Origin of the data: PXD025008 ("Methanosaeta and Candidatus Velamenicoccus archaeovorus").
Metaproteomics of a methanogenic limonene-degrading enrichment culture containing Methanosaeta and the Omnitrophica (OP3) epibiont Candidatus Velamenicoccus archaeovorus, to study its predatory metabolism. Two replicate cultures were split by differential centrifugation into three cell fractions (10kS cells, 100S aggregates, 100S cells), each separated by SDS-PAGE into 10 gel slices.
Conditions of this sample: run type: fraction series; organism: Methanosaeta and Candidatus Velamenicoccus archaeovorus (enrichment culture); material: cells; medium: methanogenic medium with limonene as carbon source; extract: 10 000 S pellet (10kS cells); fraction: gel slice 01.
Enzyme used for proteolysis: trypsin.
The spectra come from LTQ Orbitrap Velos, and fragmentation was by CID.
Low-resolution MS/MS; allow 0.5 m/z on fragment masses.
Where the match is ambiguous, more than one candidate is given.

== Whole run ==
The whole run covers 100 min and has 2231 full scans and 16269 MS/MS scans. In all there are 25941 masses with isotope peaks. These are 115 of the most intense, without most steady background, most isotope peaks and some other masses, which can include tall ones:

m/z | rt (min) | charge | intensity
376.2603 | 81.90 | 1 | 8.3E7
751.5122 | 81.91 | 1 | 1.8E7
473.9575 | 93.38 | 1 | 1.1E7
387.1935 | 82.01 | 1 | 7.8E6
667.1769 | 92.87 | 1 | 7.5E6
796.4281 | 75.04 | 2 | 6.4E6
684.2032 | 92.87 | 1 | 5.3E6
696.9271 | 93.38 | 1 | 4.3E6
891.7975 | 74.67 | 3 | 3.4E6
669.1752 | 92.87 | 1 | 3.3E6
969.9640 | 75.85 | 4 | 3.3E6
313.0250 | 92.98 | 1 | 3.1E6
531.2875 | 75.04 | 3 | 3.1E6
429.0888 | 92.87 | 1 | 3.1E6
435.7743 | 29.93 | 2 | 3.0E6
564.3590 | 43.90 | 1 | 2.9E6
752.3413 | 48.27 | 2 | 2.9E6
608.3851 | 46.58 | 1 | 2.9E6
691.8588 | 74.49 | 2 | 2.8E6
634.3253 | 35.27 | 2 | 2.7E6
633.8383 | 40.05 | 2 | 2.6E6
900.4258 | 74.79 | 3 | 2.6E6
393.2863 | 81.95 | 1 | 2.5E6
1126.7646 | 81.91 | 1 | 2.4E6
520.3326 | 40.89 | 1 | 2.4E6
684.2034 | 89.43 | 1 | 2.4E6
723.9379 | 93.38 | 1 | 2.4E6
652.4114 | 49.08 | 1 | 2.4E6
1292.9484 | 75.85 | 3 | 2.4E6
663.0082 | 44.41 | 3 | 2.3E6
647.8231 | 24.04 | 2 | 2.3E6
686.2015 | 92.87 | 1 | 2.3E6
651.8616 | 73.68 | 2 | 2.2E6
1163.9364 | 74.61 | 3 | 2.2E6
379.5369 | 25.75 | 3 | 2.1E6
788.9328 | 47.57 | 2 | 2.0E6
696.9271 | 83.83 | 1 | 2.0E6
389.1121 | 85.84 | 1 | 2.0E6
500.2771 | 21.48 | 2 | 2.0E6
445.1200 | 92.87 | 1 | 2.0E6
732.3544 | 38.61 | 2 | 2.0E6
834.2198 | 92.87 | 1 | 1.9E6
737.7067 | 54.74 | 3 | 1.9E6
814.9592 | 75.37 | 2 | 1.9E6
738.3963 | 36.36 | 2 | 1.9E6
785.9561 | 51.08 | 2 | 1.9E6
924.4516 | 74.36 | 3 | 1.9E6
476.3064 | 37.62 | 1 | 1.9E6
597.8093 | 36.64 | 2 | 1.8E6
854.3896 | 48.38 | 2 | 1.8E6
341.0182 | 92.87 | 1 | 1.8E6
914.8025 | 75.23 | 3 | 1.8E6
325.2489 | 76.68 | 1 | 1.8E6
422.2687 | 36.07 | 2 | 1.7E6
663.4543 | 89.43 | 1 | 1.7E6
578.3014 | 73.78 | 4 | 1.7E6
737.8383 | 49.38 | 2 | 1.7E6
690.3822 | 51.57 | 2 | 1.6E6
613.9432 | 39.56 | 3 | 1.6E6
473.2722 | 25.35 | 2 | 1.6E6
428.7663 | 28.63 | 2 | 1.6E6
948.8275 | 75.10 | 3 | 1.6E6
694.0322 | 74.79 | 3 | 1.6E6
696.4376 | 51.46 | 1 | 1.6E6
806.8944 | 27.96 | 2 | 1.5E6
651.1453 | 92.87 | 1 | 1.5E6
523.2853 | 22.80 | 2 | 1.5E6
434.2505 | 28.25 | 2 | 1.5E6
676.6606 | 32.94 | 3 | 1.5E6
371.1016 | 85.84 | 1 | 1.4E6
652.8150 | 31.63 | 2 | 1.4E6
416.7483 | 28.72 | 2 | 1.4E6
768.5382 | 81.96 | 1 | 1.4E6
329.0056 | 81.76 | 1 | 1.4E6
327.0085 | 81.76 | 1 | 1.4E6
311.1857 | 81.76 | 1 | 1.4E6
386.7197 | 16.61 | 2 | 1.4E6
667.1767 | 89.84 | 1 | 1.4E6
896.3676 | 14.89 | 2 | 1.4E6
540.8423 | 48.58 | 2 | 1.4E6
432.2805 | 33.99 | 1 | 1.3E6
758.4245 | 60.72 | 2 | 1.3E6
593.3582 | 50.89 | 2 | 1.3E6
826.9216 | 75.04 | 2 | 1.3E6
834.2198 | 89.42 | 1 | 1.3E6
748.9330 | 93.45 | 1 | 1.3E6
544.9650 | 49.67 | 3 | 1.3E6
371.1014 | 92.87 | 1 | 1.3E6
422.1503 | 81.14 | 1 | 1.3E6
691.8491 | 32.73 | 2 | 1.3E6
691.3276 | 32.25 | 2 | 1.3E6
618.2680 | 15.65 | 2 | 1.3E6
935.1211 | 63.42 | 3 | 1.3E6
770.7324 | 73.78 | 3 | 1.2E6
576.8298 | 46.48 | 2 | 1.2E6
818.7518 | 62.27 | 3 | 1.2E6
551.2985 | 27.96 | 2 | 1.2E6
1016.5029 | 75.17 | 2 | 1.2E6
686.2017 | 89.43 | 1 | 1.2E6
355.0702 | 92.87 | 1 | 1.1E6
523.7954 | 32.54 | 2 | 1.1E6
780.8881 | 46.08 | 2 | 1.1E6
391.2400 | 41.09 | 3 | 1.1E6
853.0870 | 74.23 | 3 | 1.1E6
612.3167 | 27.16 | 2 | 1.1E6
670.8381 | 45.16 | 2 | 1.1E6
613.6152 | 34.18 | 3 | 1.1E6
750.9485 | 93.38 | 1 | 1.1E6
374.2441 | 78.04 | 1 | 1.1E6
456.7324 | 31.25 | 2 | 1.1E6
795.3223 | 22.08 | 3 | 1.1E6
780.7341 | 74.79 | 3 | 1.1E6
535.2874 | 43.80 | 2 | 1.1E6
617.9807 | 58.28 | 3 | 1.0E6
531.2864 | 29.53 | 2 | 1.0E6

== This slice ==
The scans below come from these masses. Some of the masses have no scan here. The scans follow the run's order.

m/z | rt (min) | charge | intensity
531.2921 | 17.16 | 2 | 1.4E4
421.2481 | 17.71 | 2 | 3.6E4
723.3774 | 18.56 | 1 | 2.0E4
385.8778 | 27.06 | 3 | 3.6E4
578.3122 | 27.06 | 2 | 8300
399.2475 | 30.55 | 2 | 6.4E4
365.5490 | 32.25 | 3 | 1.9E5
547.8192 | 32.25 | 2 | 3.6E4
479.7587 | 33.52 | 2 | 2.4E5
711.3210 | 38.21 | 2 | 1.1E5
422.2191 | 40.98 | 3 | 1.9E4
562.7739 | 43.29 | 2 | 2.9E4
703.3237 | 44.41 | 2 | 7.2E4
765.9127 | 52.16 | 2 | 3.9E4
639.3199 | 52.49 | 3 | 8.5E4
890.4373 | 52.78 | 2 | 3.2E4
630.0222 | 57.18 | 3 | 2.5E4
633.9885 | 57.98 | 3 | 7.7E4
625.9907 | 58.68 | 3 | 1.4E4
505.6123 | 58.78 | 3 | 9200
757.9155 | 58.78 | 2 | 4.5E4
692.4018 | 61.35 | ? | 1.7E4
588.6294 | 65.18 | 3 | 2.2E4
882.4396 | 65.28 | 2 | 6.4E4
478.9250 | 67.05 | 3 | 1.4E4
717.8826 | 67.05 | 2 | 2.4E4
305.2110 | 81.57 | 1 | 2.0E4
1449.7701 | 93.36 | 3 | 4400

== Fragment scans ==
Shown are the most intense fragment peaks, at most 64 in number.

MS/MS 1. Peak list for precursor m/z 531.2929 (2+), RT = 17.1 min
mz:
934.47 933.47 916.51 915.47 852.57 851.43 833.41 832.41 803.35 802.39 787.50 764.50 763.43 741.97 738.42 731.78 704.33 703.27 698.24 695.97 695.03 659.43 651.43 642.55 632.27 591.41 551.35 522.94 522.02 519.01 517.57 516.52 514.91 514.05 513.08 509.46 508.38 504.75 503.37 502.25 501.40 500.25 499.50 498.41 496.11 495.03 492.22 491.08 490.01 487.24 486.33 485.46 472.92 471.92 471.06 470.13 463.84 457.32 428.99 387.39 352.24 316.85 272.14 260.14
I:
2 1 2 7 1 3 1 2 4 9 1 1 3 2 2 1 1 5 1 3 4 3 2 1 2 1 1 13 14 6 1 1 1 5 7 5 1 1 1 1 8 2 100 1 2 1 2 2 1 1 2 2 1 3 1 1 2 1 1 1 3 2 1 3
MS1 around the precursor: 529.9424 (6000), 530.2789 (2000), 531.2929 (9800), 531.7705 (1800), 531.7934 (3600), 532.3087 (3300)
Peak assignments: 260.14 y2, 522.02 precursor-H2O^2, 659.43 y6-NH3, 703.27 b6, 704.33 b6 isotope, 802.39 b7, 803.35 b7 isotope, 915.47 b8, 916.51 b8 isotope
Best candidate: RDNVM(ox)AVLK
Confidence in the match: toss-up, 50%

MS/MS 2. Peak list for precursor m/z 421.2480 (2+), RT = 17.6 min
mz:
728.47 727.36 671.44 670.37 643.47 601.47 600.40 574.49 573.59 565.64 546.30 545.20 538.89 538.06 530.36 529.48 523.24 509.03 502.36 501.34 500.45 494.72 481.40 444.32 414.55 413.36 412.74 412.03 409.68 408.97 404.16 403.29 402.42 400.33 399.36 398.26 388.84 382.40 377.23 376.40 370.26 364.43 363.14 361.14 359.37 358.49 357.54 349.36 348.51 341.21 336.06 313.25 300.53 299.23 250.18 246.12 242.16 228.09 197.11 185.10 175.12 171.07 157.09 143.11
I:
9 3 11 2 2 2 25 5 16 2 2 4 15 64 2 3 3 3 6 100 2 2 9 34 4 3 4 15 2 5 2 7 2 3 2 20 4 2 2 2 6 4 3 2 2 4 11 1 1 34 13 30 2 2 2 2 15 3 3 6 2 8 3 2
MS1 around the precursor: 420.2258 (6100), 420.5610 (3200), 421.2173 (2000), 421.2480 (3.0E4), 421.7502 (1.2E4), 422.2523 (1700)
Peak assignments: 171.07 b2, 242.16 b3, 246.12 y2, 313.25 a4, 341.21 b4, 370.26 a5, 398.26 b5, 399.36 b5 isotope, 444.32 y4, 501.34 y5, 502.36 y5 isotope, 600.40 y6, 601.47 y6 isotope, 671.44 y7, 728.47 y8
Best candidate: LGAVGPTAR
Confidence in the match: near certain, 99%

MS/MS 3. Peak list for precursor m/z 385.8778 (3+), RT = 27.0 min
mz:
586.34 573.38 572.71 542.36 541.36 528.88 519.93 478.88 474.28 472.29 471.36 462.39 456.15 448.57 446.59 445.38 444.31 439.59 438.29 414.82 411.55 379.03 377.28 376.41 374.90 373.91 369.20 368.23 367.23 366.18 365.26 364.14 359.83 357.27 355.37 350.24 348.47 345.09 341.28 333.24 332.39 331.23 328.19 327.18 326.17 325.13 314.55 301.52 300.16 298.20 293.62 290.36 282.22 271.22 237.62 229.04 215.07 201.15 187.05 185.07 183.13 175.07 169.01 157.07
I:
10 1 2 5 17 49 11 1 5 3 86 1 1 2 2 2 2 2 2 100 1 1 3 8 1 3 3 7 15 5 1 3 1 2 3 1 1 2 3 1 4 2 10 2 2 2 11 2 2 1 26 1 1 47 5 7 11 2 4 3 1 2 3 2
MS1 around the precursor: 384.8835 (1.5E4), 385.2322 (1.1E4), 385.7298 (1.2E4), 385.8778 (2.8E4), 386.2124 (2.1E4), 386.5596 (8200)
Peak assignments: 157.07 y1-H2O, 187.05 a2, 215.07 b2, 314.55 y8^3, 328.19 b3, 366.18 y6^2, 414.82 y7^2, 471.36 y8^2, 474.28 y4, 519.93 y9-H2O^2, 528.88 y9^2
Best candidate: VDLPEKPMAR
Confidence in the match: near certain, 99%

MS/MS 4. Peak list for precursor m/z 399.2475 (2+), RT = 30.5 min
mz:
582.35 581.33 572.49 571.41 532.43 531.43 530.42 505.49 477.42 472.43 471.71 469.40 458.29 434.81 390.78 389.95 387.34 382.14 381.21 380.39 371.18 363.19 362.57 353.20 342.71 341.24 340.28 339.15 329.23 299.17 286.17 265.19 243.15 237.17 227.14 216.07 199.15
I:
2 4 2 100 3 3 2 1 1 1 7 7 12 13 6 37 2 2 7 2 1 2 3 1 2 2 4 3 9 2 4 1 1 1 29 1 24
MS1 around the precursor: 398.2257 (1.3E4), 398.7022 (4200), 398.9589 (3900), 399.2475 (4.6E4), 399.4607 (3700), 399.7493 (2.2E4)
Peak assignments: 199.15 a2, 227.14 b2, 286.17 y5^2, 329.23 y3, 340.28 b3, 389.95 precursor-H2O^2, 458.29 y4, 469.40 b4, 571.41 y5, 572.49 y5 isotope
Best candidate: LILEPGR
Confidence in the match: very likely, 90%

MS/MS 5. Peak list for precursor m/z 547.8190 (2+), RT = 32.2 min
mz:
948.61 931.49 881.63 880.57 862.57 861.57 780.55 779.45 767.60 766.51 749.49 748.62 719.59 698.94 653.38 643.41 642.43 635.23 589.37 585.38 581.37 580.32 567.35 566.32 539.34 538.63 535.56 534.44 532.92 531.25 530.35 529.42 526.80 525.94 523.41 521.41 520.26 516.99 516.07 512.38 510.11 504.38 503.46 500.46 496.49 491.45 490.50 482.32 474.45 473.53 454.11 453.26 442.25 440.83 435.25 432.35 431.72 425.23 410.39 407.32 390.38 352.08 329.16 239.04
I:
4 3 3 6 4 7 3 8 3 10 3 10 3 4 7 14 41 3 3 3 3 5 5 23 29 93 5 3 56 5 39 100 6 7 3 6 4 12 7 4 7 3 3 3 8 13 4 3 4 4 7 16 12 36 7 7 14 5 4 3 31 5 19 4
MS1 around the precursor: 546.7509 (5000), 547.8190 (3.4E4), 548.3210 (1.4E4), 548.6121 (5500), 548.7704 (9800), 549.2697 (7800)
Peak assignments: 329.16 y3, 390.38 y7^2, 431.72 y8-H2O^2, 435.25 b4-H2O, 440.83 y8^2, 442.25 y4, 453.26 b4, 491.45 y9^2, 512.38 y5-NH3, 529.42 y5, 530.35 y5 isotope, 538.63 precursor-H2O^2, 566.32 b5, 567.35 b5 isotope, 642.43 y6, 643.41 y6 isotope, 653.38 b6, 766.51 b7, 767.60 b7 isotope, 779.45 y7, 780.55 y7 isotope, 880.57 y8, 881.63 y8 isotope
Best candidate: LTTHISLPGR
Confidence in the match: near certain, 99%

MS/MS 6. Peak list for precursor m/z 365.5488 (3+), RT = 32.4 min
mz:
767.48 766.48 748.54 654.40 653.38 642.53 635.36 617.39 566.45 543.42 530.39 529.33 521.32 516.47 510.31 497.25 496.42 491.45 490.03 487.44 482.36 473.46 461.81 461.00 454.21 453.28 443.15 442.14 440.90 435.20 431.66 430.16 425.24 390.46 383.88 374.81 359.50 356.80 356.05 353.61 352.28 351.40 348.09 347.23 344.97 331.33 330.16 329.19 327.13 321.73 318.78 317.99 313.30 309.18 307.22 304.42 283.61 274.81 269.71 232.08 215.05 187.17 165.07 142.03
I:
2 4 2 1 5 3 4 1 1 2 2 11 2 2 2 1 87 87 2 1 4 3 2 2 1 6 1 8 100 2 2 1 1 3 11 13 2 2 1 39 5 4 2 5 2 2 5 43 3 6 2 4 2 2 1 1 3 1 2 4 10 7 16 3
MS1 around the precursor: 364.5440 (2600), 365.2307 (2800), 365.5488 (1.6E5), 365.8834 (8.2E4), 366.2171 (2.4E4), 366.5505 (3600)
The same neutral mass as scan 5, at another charge and at about the same time. The peaks in common include that scan's b4, b6, b7, y3, y5, y6, y8^2 and y9^2.
Peak assignments: 165.07 y3^2, 187.17 a2, 215.05 b2, 232.08 y2, 321.73 y6^2, 329.19 y3, 374.81 b7-H2O^2, 383.88 b7^2, 435.20 b4-H2O, 440.90 y8^2, 453.28 b4, 454.21 b4 isotope, 491.45 y9^2, 529.33 y5, 530.39 y5 isotope, 635.36 b6-H2O, 642.53 y6, 653.38 b6, 654.40 b6 isotope, 766.48 b7, 767.48 b7 isotope
Best candidate: LTTHISLPGR
Confidence in the match: near certain, 99%

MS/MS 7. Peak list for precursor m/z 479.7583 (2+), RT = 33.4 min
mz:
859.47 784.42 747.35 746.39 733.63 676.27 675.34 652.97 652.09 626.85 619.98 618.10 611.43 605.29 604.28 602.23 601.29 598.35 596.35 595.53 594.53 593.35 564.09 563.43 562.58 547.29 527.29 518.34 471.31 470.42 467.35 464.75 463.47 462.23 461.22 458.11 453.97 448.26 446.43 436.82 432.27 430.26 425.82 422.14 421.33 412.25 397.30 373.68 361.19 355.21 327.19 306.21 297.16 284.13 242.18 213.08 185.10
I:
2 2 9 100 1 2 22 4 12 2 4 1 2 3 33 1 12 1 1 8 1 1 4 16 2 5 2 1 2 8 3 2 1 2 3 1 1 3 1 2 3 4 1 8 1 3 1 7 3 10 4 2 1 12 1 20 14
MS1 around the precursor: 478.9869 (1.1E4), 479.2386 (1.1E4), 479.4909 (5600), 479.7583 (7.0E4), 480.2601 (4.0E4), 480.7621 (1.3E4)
Peak assignments: 185.10 a2, 213.08 b2, 284.13 b3, 327.19 a4, 355.21 b4, 361.19 y2, 373.68 y7^2, 412.25 b5, 430.26 y8^2, 432.27 y3, 547.29 y4, 604.28 y5, 605.29 y5 isotope, 675.34 y6, 676.27 y6 isotope, 746.39 y7, 747.35 y7 isotope, 859.47 y8
Best candidate: VLAAGDAWR
Confidence in the match: near certain, 99%

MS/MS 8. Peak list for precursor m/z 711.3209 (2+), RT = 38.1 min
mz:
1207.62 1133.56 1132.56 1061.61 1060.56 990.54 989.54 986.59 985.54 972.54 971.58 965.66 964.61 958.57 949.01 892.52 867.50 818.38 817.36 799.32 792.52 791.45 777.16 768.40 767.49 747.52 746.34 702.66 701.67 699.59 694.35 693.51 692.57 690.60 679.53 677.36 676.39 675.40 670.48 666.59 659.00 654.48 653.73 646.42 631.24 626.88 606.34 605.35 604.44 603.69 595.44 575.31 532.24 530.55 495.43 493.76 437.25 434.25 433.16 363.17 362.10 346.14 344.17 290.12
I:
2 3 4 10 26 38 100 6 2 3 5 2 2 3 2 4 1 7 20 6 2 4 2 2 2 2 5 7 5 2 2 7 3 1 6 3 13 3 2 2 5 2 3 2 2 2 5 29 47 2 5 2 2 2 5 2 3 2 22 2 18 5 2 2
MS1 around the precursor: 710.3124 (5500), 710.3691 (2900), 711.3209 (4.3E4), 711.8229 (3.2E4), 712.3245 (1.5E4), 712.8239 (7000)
Peak assignments: 290.12 y2, 344.17 b3-H2O, 362.10 b3, 363.17 b3 isotope, 433.16 b4, 434.25 b4 isotope, 437.25 y3, 495.43 y9^2, 604.44 y11^2, 605.35 y5, 606.34 y5 isotope, 631.24 b6, 676.39 y6, 677.36 y6 isotope, 746.34 b7, 747.52 b7 isotope, 791.45 y7, 792.52 y7 isotope, 799.32 b8-H2O, 817.36 b8, 818.38 b8 isotope, 892.52 y8, 971.58 y9-H2O, 989.54 y9, 990.54 y9 isotope, 1060.56 y10, 1061.61 y10 isotope, 1132.56 b11, 1133.56 b11 isotope
Best candidate: DVM(ox)APTDAPAFDR
Confidence in the match: near certain, 99%

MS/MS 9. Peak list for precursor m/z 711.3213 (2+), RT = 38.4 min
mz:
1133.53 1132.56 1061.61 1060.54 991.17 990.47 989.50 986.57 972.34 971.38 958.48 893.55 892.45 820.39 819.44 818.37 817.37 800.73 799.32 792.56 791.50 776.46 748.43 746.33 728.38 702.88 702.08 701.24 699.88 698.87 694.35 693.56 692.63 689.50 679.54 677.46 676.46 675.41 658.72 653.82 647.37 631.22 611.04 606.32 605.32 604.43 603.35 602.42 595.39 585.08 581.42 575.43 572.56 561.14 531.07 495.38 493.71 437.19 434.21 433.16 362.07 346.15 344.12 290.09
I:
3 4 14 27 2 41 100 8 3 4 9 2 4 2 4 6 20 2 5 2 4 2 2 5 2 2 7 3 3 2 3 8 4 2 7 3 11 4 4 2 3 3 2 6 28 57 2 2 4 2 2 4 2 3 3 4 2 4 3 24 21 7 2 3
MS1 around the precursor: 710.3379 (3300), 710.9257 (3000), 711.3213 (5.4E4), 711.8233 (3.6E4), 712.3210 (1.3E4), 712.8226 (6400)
Same precursor as scan 8 and at about the same time. Shared peaks include that scan's y5, y6, y7, y8, y9, y9^2, y10 and y11^2.
Peak assignments: 290.09 y2, 344.12 b3-H2O, 362.07 b3, 433.16 b4, 434.21 b4 isotope, 437.19 y3, 495.38 y9^2, 603.35 a6, 604.43 y11^2, 605.32 y5, 606.32 y5 isotope, 631.22 b6, 653.82 y12^2, 676.46 y6, 677.46 y6 isotope, 746.33 b7, 791.50 y7, 792.56 y7 isotope, 799.32 b8-H2O, 817.37 b8, 818.37 b8 isotope, 892.45 y8, 893.55 y8 isotope, 989.50 y9, 990.47 y9 isotope, 1060.54 y10, 1061.61 y10 isotope, 1132.56 b11, 1133.53 b11 isotope
Best candidate: DVM(ox)APTDAPAFDR
Confidence in the match: near certain, 99%

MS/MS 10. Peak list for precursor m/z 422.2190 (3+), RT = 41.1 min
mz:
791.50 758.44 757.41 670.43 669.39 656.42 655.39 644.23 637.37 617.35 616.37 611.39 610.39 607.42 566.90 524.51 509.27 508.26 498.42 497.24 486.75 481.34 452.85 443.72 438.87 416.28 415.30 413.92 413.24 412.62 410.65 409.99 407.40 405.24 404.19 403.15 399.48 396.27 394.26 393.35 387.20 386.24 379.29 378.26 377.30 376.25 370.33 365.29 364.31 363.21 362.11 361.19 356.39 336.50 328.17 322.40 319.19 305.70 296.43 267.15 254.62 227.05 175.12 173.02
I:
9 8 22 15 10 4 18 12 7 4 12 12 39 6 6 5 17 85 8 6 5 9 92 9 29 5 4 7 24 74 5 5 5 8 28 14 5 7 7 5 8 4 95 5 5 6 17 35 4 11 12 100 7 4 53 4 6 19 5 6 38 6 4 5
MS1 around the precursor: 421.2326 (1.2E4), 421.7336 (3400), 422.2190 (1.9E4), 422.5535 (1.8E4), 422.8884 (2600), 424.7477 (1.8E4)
Peak assignments: 175.12 y1, 254.62 y4^2, 305.70 b6^2, 328.17 y5^2, 361.19 y3, 362.11 y3 isotope, 370.33 b7-H2O^2, 379.29 b7^2, 443.72 b8-H2O^2, 452.85 b8^2, 481.34 b5, 498.42 y9^2, 508.26 y4, 509.27 y4 isotope, 610.39 b6, 611.39 b6 isotope, 655.39 y5, 656.42 y5 isotope, 757.41 b7, 758.44 b7 isotope
Best candidate: IRGPGEFFGER
Confidence in the match: near certain, 99%

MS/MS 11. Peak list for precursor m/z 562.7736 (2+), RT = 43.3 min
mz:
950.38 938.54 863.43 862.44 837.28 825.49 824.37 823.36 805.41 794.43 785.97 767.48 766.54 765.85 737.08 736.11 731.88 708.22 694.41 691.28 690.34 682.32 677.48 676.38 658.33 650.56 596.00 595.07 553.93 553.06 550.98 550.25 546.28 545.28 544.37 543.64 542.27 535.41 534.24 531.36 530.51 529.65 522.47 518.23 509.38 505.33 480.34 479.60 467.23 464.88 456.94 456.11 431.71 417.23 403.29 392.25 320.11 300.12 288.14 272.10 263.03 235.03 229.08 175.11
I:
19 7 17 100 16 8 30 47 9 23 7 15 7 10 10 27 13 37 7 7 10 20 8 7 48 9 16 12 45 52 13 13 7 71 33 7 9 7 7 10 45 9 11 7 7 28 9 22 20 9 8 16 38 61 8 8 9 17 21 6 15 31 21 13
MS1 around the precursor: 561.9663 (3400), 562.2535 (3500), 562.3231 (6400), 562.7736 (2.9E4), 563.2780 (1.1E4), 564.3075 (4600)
Peak assignments: 175.11 y1, 235.03 a2, 263.03 b2, 288.14 y2, 320.11 b3, 403.29 y6^2, 417.23 y3, 431.71 y7^2, 467.23 b4, 505.33 y8^2, 595.07 b5, 658.33 y5, 690.34 b6-H2O, 708.22 b6, 805.41 y6, 837.28 b7, 862.44 y7, 863.43 y7 isotope, 950.38 b8
Best candidate: DFGM(ox)QIEIR
Confidence in the match: near certain, 99%

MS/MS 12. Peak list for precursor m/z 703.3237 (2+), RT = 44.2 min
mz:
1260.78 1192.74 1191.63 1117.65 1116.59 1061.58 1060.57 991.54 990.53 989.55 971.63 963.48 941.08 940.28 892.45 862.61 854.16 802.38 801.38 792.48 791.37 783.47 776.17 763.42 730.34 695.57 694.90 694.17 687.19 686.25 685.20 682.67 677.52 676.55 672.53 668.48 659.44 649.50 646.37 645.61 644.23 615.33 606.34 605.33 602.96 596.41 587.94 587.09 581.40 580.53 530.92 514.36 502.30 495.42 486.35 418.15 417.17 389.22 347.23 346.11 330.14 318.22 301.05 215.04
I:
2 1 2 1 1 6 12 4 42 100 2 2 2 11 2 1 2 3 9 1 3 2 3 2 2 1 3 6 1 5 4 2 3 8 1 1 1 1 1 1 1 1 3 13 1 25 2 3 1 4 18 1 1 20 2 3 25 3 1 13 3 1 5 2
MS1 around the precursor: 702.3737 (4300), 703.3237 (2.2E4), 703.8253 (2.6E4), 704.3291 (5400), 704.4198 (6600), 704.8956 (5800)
Against scan 8, the neutral mass is about 15.99 Da lighter. Recurring here: scan 8's y5, y7, y9, y9^2 and y10. Shifted by that mass: scan 8's b3 to 346.11, b4 to 417.17, b6 to 615.33, b7 to 730.34, b8 to 801.38.
Peak assignments: 346.11 b3, 389.22 a4, 417.17 b4, 418.15 b4 isotope, 495.42 y9^2, 530.92 y10^2, 596.41 y11^2, 605.33 y5, 606.34 y5 isotope, 615.33 b6, 730.34 b7, 783.47 b8-H2O, 791.37 y7, 792.48 y7 isotope, 801.38 b8, 802.38 b8 isotope, 971.63 y9-H2O, 989.55 y9, 990.53 y9 isotope, 1060.57 y10, 1061.58 y10 isotope
Best candidate: DVMAPTDAPAFDR
Confidence in the match: near certain, 99%

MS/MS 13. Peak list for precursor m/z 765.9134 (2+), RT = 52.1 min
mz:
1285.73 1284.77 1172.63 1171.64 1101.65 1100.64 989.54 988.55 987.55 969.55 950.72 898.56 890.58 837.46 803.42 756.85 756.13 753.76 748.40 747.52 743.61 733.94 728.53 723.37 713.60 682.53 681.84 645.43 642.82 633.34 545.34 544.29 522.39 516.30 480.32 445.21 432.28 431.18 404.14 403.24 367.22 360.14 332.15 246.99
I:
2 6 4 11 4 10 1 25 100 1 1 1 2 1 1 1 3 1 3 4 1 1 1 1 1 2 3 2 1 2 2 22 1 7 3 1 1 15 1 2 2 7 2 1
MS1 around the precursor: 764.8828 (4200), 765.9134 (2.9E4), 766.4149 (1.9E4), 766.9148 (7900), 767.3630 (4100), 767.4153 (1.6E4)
Peak assignments: 332.15 a3, 360.14 b3, 431.18 b4, 432.28 b4 isotope, 516.30 a5, 544.29 b5, 545.34 b5 isotope, 633.34 y5, 898.56 b9, 987.55 y9, 988.55 y9 isotope, 1100.64 y10, 1101.65 y10 isotope, 1171.64 y11, 1172.63 y11 isotope, 1284.77 y12, 1285.73 y12 isotope
Best candidate: M(ox)VIAIPSGITEVER
Confidence in the match: near certain, 99%

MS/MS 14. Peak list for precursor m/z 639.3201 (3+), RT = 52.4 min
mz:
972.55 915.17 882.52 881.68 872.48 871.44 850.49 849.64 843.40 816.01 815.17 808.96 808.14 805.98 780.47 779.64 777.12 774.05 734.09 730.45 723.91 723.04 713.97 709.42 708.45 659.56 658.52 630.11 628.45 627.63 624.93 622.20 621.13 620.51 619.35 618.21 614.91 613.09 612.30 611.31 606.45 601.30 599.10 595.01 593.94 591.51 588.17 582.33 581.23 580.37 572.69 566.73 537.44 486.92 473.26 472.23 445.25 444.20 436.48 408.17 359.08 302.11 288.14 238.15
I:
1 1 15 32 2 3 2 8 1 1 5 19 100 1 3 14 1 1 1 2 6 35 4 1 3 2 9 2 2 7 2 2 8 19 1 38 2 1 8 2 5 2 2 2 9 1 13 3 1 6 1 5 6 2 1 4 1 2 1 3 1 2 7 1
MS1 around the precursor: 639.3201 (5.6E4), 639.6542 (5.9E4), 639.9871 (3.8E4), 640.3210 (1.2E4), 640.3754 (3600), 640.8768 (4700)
Peak assignments: 288.14 y2, 444.20 a5, 472.23 b5, 473.26 b5 isotope, 486.92 y7^2, 537.44 y8^2, 580.37 y4, 581.23 y4 isotope, 588.17 y14^3, 593.94 y9^2, 601.30 b6, 620.51 y15^3, 658.52 y10^2, 708.45 y5, 709.42 y5 isotope, 713.97 y11-H2O^2, 723.04 y11^2, 779.64 y12^2, 808.14 y13^2, 815.17 b14^2, 881.68 y14^2
Best candidate: GPM(ox)GLEELTTYKYEIR
Confidence in the match: near certain, 99%

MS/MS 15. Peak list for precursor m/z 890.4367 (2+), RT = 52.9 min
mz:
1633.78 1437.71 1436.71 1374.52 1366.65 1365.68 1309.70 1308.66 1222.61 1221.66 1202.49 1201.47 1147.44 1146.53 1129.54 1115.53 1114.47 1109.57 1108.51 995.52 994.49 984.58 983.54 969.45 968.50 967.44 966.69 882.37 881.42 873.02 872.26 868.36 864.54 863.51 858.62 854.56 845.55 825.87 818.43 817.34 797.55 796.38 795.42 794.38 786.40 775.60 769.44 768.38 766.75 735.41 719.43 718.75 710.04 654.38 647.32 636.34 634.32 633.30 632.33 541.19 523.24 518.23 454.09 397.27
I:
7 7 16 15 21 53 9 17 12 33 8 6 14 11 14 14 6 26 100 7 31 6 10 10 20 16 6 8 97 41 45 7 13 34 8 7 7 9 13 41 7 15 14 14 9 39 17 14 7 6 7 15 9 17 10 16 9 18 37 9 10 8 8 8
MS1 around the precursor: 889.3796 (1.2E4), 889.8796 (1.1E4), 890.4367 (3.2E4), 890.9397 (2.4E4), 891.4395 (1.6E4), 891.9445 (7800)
Peak assignments: 397.27 b4-H2O, 518.23 y4, 541.19 b6-H2O, 647.32 y5, 654.38 b7-H2O, 710.04 y13-H2O^2, 768.38 b8-H2O, 769.44 b8-NH3, 775.60 y14^2, 786.40 b8, 794.38 y6, 825.87 y15^2, 968.50 b10-H2O, 969.45 b10-H2O isotope, 994.49 y8, 995.52 y8 isotope, 1108.51 y9, 1109.57 y9 isotope, 1115.53 b11-H2O, 1221.66 y10, 1222.61 y10 isotope, 1308.66 y11, 1309.70 y11 isotope, 1365.68 y12, 1366.65 y12 isotope, 1436.71 y13, 1437.71 y13 isotope
Best candidate: ETLAGSLNISM(ox)EELEK
Confidence in the match: near certain, 99%

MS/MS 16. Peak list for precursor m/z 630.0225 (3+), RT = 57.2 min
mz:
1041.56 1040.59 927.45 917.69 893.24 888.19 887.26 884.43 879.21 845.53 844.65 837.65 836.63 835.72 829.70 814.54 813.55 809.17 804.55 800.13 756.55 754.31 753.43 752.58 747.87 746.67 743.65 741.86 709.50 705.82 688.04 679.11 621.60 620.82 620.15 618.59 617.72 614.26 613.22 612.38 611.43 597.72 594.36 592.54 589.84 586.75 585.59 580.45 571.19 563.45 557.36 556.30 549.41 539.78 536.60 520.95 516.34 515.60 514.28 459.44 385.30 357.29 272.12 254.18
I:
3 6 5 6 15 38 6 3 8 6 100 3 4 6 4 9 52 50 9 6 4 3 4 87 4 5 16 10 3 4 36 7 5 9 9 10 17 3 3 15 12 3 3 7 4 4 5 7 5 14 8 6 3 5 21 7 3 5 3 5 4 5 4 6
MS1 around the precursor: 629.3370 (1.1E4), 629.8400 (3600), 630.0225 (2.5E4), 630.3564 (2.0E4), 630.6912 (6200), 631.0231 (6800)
Peak assignments: 254.18 b3-H2O, 272.12 b3, 385.30 b4, 459.44 y8^2, 514.28 b5, 563.45 y15^3, 580.45 y10^2, 594.36 y5, 611.43 b6-NH3, 688.04 y12^2, 743.65 y13-H2O^2, 752.58 y13^2, 809.17 y14^2, 844.65 y15^2, 879.21 y16-H2O^2, 888.19 y16^2, 917.69 y8
Best candidate: LSALENTELPLIYAGKR
Confidence in the match: near certain, 98%

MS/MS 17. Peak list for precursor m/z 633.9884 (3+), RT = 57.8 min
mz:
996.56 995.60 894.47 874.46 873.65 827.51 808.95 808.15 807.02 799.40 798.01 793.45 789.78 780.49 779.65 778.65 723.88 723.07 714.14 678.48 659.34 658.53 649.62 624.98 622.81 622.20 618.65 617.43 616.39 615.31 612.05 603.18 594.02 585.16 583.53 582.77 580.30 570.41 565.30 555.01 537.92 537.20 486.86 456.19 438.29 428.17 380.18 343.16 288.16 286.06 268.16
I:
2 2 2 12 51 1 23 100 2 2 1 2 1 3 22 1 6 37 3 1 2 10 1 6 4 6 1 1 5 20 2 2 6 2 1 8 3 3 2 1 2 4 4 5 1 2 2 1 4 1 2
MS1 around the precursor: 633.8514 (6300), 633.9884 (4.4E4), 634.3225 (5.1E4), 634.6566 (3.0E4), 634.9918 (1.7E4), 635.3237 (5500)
Against scan 14, the neutral mass is about 16.00 Da lighter. The peaks in common include that scan's y4, y7^2, y8^2, y9^2, y10^2, y11^2, y12^2 and y13^2. Moved by the same mass, divided by the ion's charge: scan 14's b5 to 456.19, b6 to 585.16, b14^2 to 807.02, y14^2 to 873.65, y14^3 to 582.77.
Peak assignments: 288.16 y2, 428.17 a5, 456.19 b5, 486.86 y7^2, 537.20 y8^2, 580.30 y4, 582.77 y14^3, 585.16 b6, 594.02 y9^2, 615.31 y15^3, 658.53 y10^2, 723.07 y11^2, 779.65 y12^2, 807.02 b14^2, 808.15 y13^2, 873.65 y14^2
Best candidate: GPMGLEELTTYKYEIR
Confidence in the match: near certain, 99%

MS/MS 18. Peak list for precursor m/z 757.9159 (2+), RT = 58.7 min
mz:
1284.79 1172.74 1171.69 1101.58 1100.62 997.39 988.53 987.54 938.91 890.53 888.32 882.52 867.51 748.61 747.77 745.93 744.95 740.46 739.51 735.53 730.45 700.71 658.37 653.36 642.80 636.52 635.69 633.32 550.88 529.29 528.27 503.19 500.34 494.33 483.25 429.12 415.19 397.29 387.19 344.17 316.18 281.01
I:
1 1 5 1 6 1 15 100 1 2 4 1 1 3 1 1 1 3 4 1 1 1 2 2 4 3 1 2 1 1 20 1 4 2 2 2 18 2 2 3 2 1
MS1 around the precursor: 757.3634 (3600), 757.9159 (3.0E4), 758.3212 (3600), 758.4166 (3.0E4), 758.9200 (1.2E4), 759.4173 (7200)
Against scan 13, the neutral mass is about 16.00 Da lighter. The peaks in common include that scan's y5, y9, y10 and y11. Shifted by that mass: scan 13's b3 to 344.17, b4 to 415.19, b5 to 528.27, b9 to 882.52.
Peak assignments: 344.17 b3, 387.19 a4, 415.19 b4, 500.34 a5, 528.27 b5, 529.29 b5 isotope, 633.32 y5, 642.80 y12^2, 882.52 b9, 987.54 y9, 988.53 y9 isotope, 1100.62 y10, 1101.58 y10 isotope, 1171.69 y11, 1172.74 y11 isotope
Best candidate: MVIAIPSGITEVER
Confidence in the match: near certain, 99%

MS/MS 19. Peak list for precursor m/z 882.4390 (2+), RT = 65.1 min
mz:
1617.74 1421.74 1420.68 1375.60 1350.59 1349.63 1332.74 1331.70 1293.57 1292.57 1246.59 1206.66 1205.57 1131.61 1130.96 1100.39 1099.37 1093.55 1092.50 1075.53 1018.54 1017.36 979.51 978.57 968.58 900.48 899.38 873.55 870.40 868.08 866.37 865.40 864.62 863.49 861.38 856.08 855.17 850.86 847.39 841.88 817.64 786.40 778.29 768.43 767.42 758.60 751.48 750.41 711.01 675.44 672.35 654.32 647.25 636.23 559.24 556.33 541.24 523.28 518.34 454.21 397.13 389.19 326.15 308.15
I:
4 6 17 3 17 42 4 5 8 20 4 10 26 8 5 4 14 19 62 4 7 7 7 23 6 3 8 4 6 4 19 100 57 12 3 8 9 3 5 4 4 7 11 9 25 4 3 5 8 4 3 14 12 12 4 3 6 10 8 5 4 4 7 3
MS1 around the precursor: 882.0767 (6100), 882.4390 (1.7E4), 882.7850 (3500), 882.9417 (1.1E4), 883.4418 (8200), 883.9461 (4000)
Relative to scan 15, this peptide measures about 16.00 Da lighter. Shared peaks include scan 15's b8, y4 and y5. Moved by the same mass: scan 15's y6 to 778.29, y8 to 978.57, y9 to 1092.50, y10 to 1205.57, y11 to 1292.57.
Peak assignments: 326.15 b3-H2O, 389.19 y3, 397.13 b4-H2O, 454.21 b5-H2O, 518.34 y4, 541.24 b6-H2O, 559.24 b6, 647.25 y5, 654.32 b7-H2O, 672.35 b7, 675.44 y12^2, 711.01 y13^2, 767.42 y14^2, 778.29 y6, 786.40 b8, 847.39 y7-H2O, 865.40 y7, 866.37 y7 isotope, 873.55 precursor-H2O^2, 899.38 b9, 900.48 b9 isotope, 968.58 b10-H2O, 978.57 y8, 979.51 y8 isotope, 1075.53 y9-NH3, 1092.50 y9, 1093.55 y9 isotope, 1205.57 y10, 1206.66 y10 isotope, 1246.59 b12, 1292.57 y11, 1293.57 y11 isotope, 1331.70 y12-H2O, 1332.74 y12-H2O isotope, 1349.63 y12, 1350.59 y12 isotope, 1375.60 b13, 1420.68 y13, 1421.74 y13 isotope
Best candidate: ETLAGSLNISMEELEK
Confidence in the match: near certain, 99%

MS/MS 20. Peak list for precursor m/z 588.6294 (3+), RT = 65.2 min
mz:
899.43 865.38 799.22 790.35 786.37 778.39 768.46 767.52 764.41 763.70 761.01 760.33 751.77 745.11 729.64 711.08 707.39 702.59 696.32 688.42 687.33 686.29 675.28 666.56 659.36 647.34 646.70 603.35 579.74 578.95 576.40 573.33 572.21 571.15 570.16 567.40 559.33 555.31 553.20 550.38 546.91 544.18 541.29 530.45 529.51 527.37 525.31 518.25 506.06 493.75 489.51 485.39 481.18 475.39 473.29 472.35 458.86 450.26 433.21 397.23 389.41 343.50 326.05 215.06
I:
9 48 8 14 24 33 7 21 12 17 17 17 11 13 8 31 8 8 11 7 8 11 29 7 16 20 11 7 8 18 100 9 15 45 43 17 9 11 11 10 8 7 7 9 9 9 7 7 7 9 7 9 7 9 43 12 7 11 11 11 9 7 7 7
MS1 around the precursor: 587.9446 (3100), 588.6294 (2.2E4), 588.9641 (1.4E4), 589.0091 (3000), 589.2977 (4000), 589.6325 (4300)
The same neutral mass as scan 19, at another charge and at about the same time. The peaks in common include scan 19's b9, y4, y5, y6, y7, y12^2, y13^2 and y14^2.
Peak assignments: 397.23 b4-H2O, 433.21 y7^2, 450.26 b9^2, 472.35 b5, 493.75 b10^2, 518.25 y4, 541.29 b6-H2O, 546.91 y9^2, 550.38 b11-H2O^2, 559.33 b6, 603.35 y10^2, 646.70 y11^2, 647.34 y5, 675.28 y12^2, 711.08 y13^2, 745.11 b14^2, 760.33 y6-H2O, 767.52 y14^2, 778.39 y6, 786.37 b8, 865.38 y7, 899.43 b9
Best candidate: ETLAGSLNISMEELEK
Confidence in the match: near certain, 99%

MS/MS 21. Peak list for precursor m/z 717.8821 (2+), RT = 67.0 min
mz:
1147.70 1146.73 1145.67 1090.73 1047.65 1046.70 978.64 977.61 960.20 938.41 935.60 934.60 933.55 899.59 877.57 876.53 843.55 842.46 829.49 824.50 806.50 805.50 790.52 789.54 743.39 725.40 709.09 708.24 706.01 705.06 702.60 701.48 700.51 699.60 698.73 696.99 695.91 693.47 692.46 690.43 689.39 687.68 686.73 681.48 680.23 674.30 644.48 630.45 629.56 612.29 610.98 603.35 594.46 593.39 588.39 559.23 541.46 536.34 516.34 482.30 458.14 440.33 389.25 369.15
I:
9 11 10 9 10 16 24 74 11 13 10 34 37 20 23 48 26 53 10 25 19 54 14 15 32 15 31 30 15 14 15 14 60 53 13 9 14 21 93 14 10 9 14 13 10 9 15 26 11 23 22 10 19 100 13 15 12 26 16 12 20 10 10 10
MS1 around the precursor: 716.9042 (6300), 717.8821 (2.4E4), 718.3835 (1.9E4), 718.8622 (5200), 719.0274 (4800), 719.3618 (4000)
Peak assignments: 389.25 y3, 440.33 b5-H2O, 458.14 b5, 536.34 y4, 559.23 b6, 593.39 y5, 594.46 y5 isotope, 603.35 y11^2, 612.29 b7-H2O, 630.45 b7, 692.46 y6, 693.47 y6 isotope, 709.09 precursor-H2O^2, 725.40 b8-H2O, 743.39 b8, 805.50 y7, 806.50 y7 isotope, 824.50 b9-H2O, 842.46 b9, 843.55 b9 isotope, 876.53 y8, 877.57 y8 isotope, 899.59 b10, 977.61 y9, 978.64 y9 isotope, 1046.70 b11, 1047.65 b11 isotope, 1090.73 y10, 1145.67 b12
Best candidate: ATGDITAIVGFVDR
Confidence in the match: near certain, 99%

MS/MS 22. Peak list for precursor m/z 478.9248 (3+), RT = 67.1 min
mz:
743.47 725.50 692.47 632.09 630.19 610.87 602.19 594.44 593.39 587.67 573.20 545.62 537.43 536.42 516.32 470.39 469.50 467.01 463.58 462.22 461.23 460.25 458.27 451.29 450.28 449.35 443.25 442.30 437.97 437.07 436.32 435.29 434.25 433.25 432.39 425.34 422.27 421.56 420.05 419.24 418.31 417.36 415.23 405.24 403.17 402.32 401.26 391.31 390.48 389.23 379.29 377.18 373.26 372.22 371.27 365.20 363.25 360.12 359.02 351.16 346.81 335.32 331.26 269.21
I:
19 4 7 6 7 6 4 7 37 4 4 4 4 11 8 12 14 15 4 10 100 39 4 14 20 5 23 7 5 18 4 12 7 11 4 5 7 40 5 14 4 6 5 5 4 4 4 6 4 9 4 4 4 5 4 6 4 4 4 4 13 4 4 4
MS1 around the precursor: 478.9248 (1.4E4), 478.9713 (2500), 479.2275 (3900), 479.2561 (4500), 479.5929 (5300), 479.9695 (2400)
Same neutral mass as scan 21, in a different charge state and at about the same time. Shared peaks include scan 21's b5, b8, y3, y4, y5 and y6.
Peak assignments: 346.81 y6^2, 371.27 y3-H2O, 389.23 y3, 421.56 b9^2, 450.28 b10^2, 458.27 b5, 536.42 y4, 537.43 y4 isotope, 593.39 y5, 692.47 y6, 743.47 b8
Best candidate: ATGDITAIVGFVDR
Confidence in the match: near certain, 99%

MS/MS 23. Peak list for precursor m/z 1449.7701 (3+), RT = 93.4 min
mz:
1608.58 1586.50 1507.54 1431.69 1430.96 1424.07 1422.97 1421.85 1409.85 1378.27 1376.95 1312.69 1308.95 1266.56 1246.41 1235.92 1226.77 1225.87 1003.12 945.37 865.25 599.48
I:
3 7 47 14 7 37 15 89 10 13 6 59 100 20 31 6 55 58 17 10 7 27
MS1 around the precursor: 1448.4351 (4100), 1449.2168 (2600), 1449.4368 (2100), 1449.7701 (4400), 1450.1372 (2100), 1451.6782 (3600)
Peak assignments: no ion series assigned
Best candidate: no peptide assigned

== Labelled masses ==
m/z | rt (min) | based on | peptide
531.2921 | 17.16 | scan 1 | RDNVM(ox)AVLK (uncertain)
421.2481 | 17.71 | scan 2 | LGAVGPTAR
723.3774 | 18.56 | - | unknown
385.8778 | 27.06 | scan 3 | VDLPEKPMAR
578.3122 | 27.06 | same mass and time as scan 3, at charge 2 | VDLPEKPMAR
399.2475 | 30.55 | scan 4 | LILEPGR
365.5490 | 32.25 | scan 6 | LTTHISLPGR
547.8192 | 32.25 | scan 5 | LTTHISLPGR
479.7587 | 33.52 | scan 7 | VLAAGDAWR
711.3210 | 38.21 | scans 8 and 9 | DVM(ox)APTDAPAFDR
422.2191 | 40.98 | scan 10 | IRGPGEFFGER
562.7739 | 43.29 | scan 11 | DFGM(ox)QIEIR
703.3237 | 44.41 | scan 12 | DVMAPTDAPAFDR
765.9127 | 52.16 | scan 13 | M(ox)VIAIPSGITEVER
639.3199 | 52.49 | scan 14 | GPM(ox)GLEELTTYKYEIR
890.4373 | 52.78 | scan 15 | ETLAGSLNISM(ox)EELEK
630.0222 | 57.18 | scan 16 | LSALENTELPLIYAGKR
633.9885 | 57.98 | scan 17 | GPMGLEELTTYKYEIR
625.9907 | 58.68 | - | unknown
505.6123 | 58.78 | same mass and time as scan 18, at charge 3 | MVIAIPSGITEVER
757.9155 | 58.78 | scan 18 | MVIAIPSGITEVER
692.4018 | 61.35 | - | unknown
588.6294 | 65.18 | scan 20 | ETLAGSLNISMEELEK
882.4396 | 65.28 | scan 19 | ETLAGSLNISMEELEK
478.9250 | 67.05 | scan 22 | ATGDITAIVGFVDR
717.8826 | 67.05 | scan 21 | ATGDITAIVGFVDR
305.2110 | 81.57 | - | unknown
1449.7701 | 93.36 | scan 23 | unknown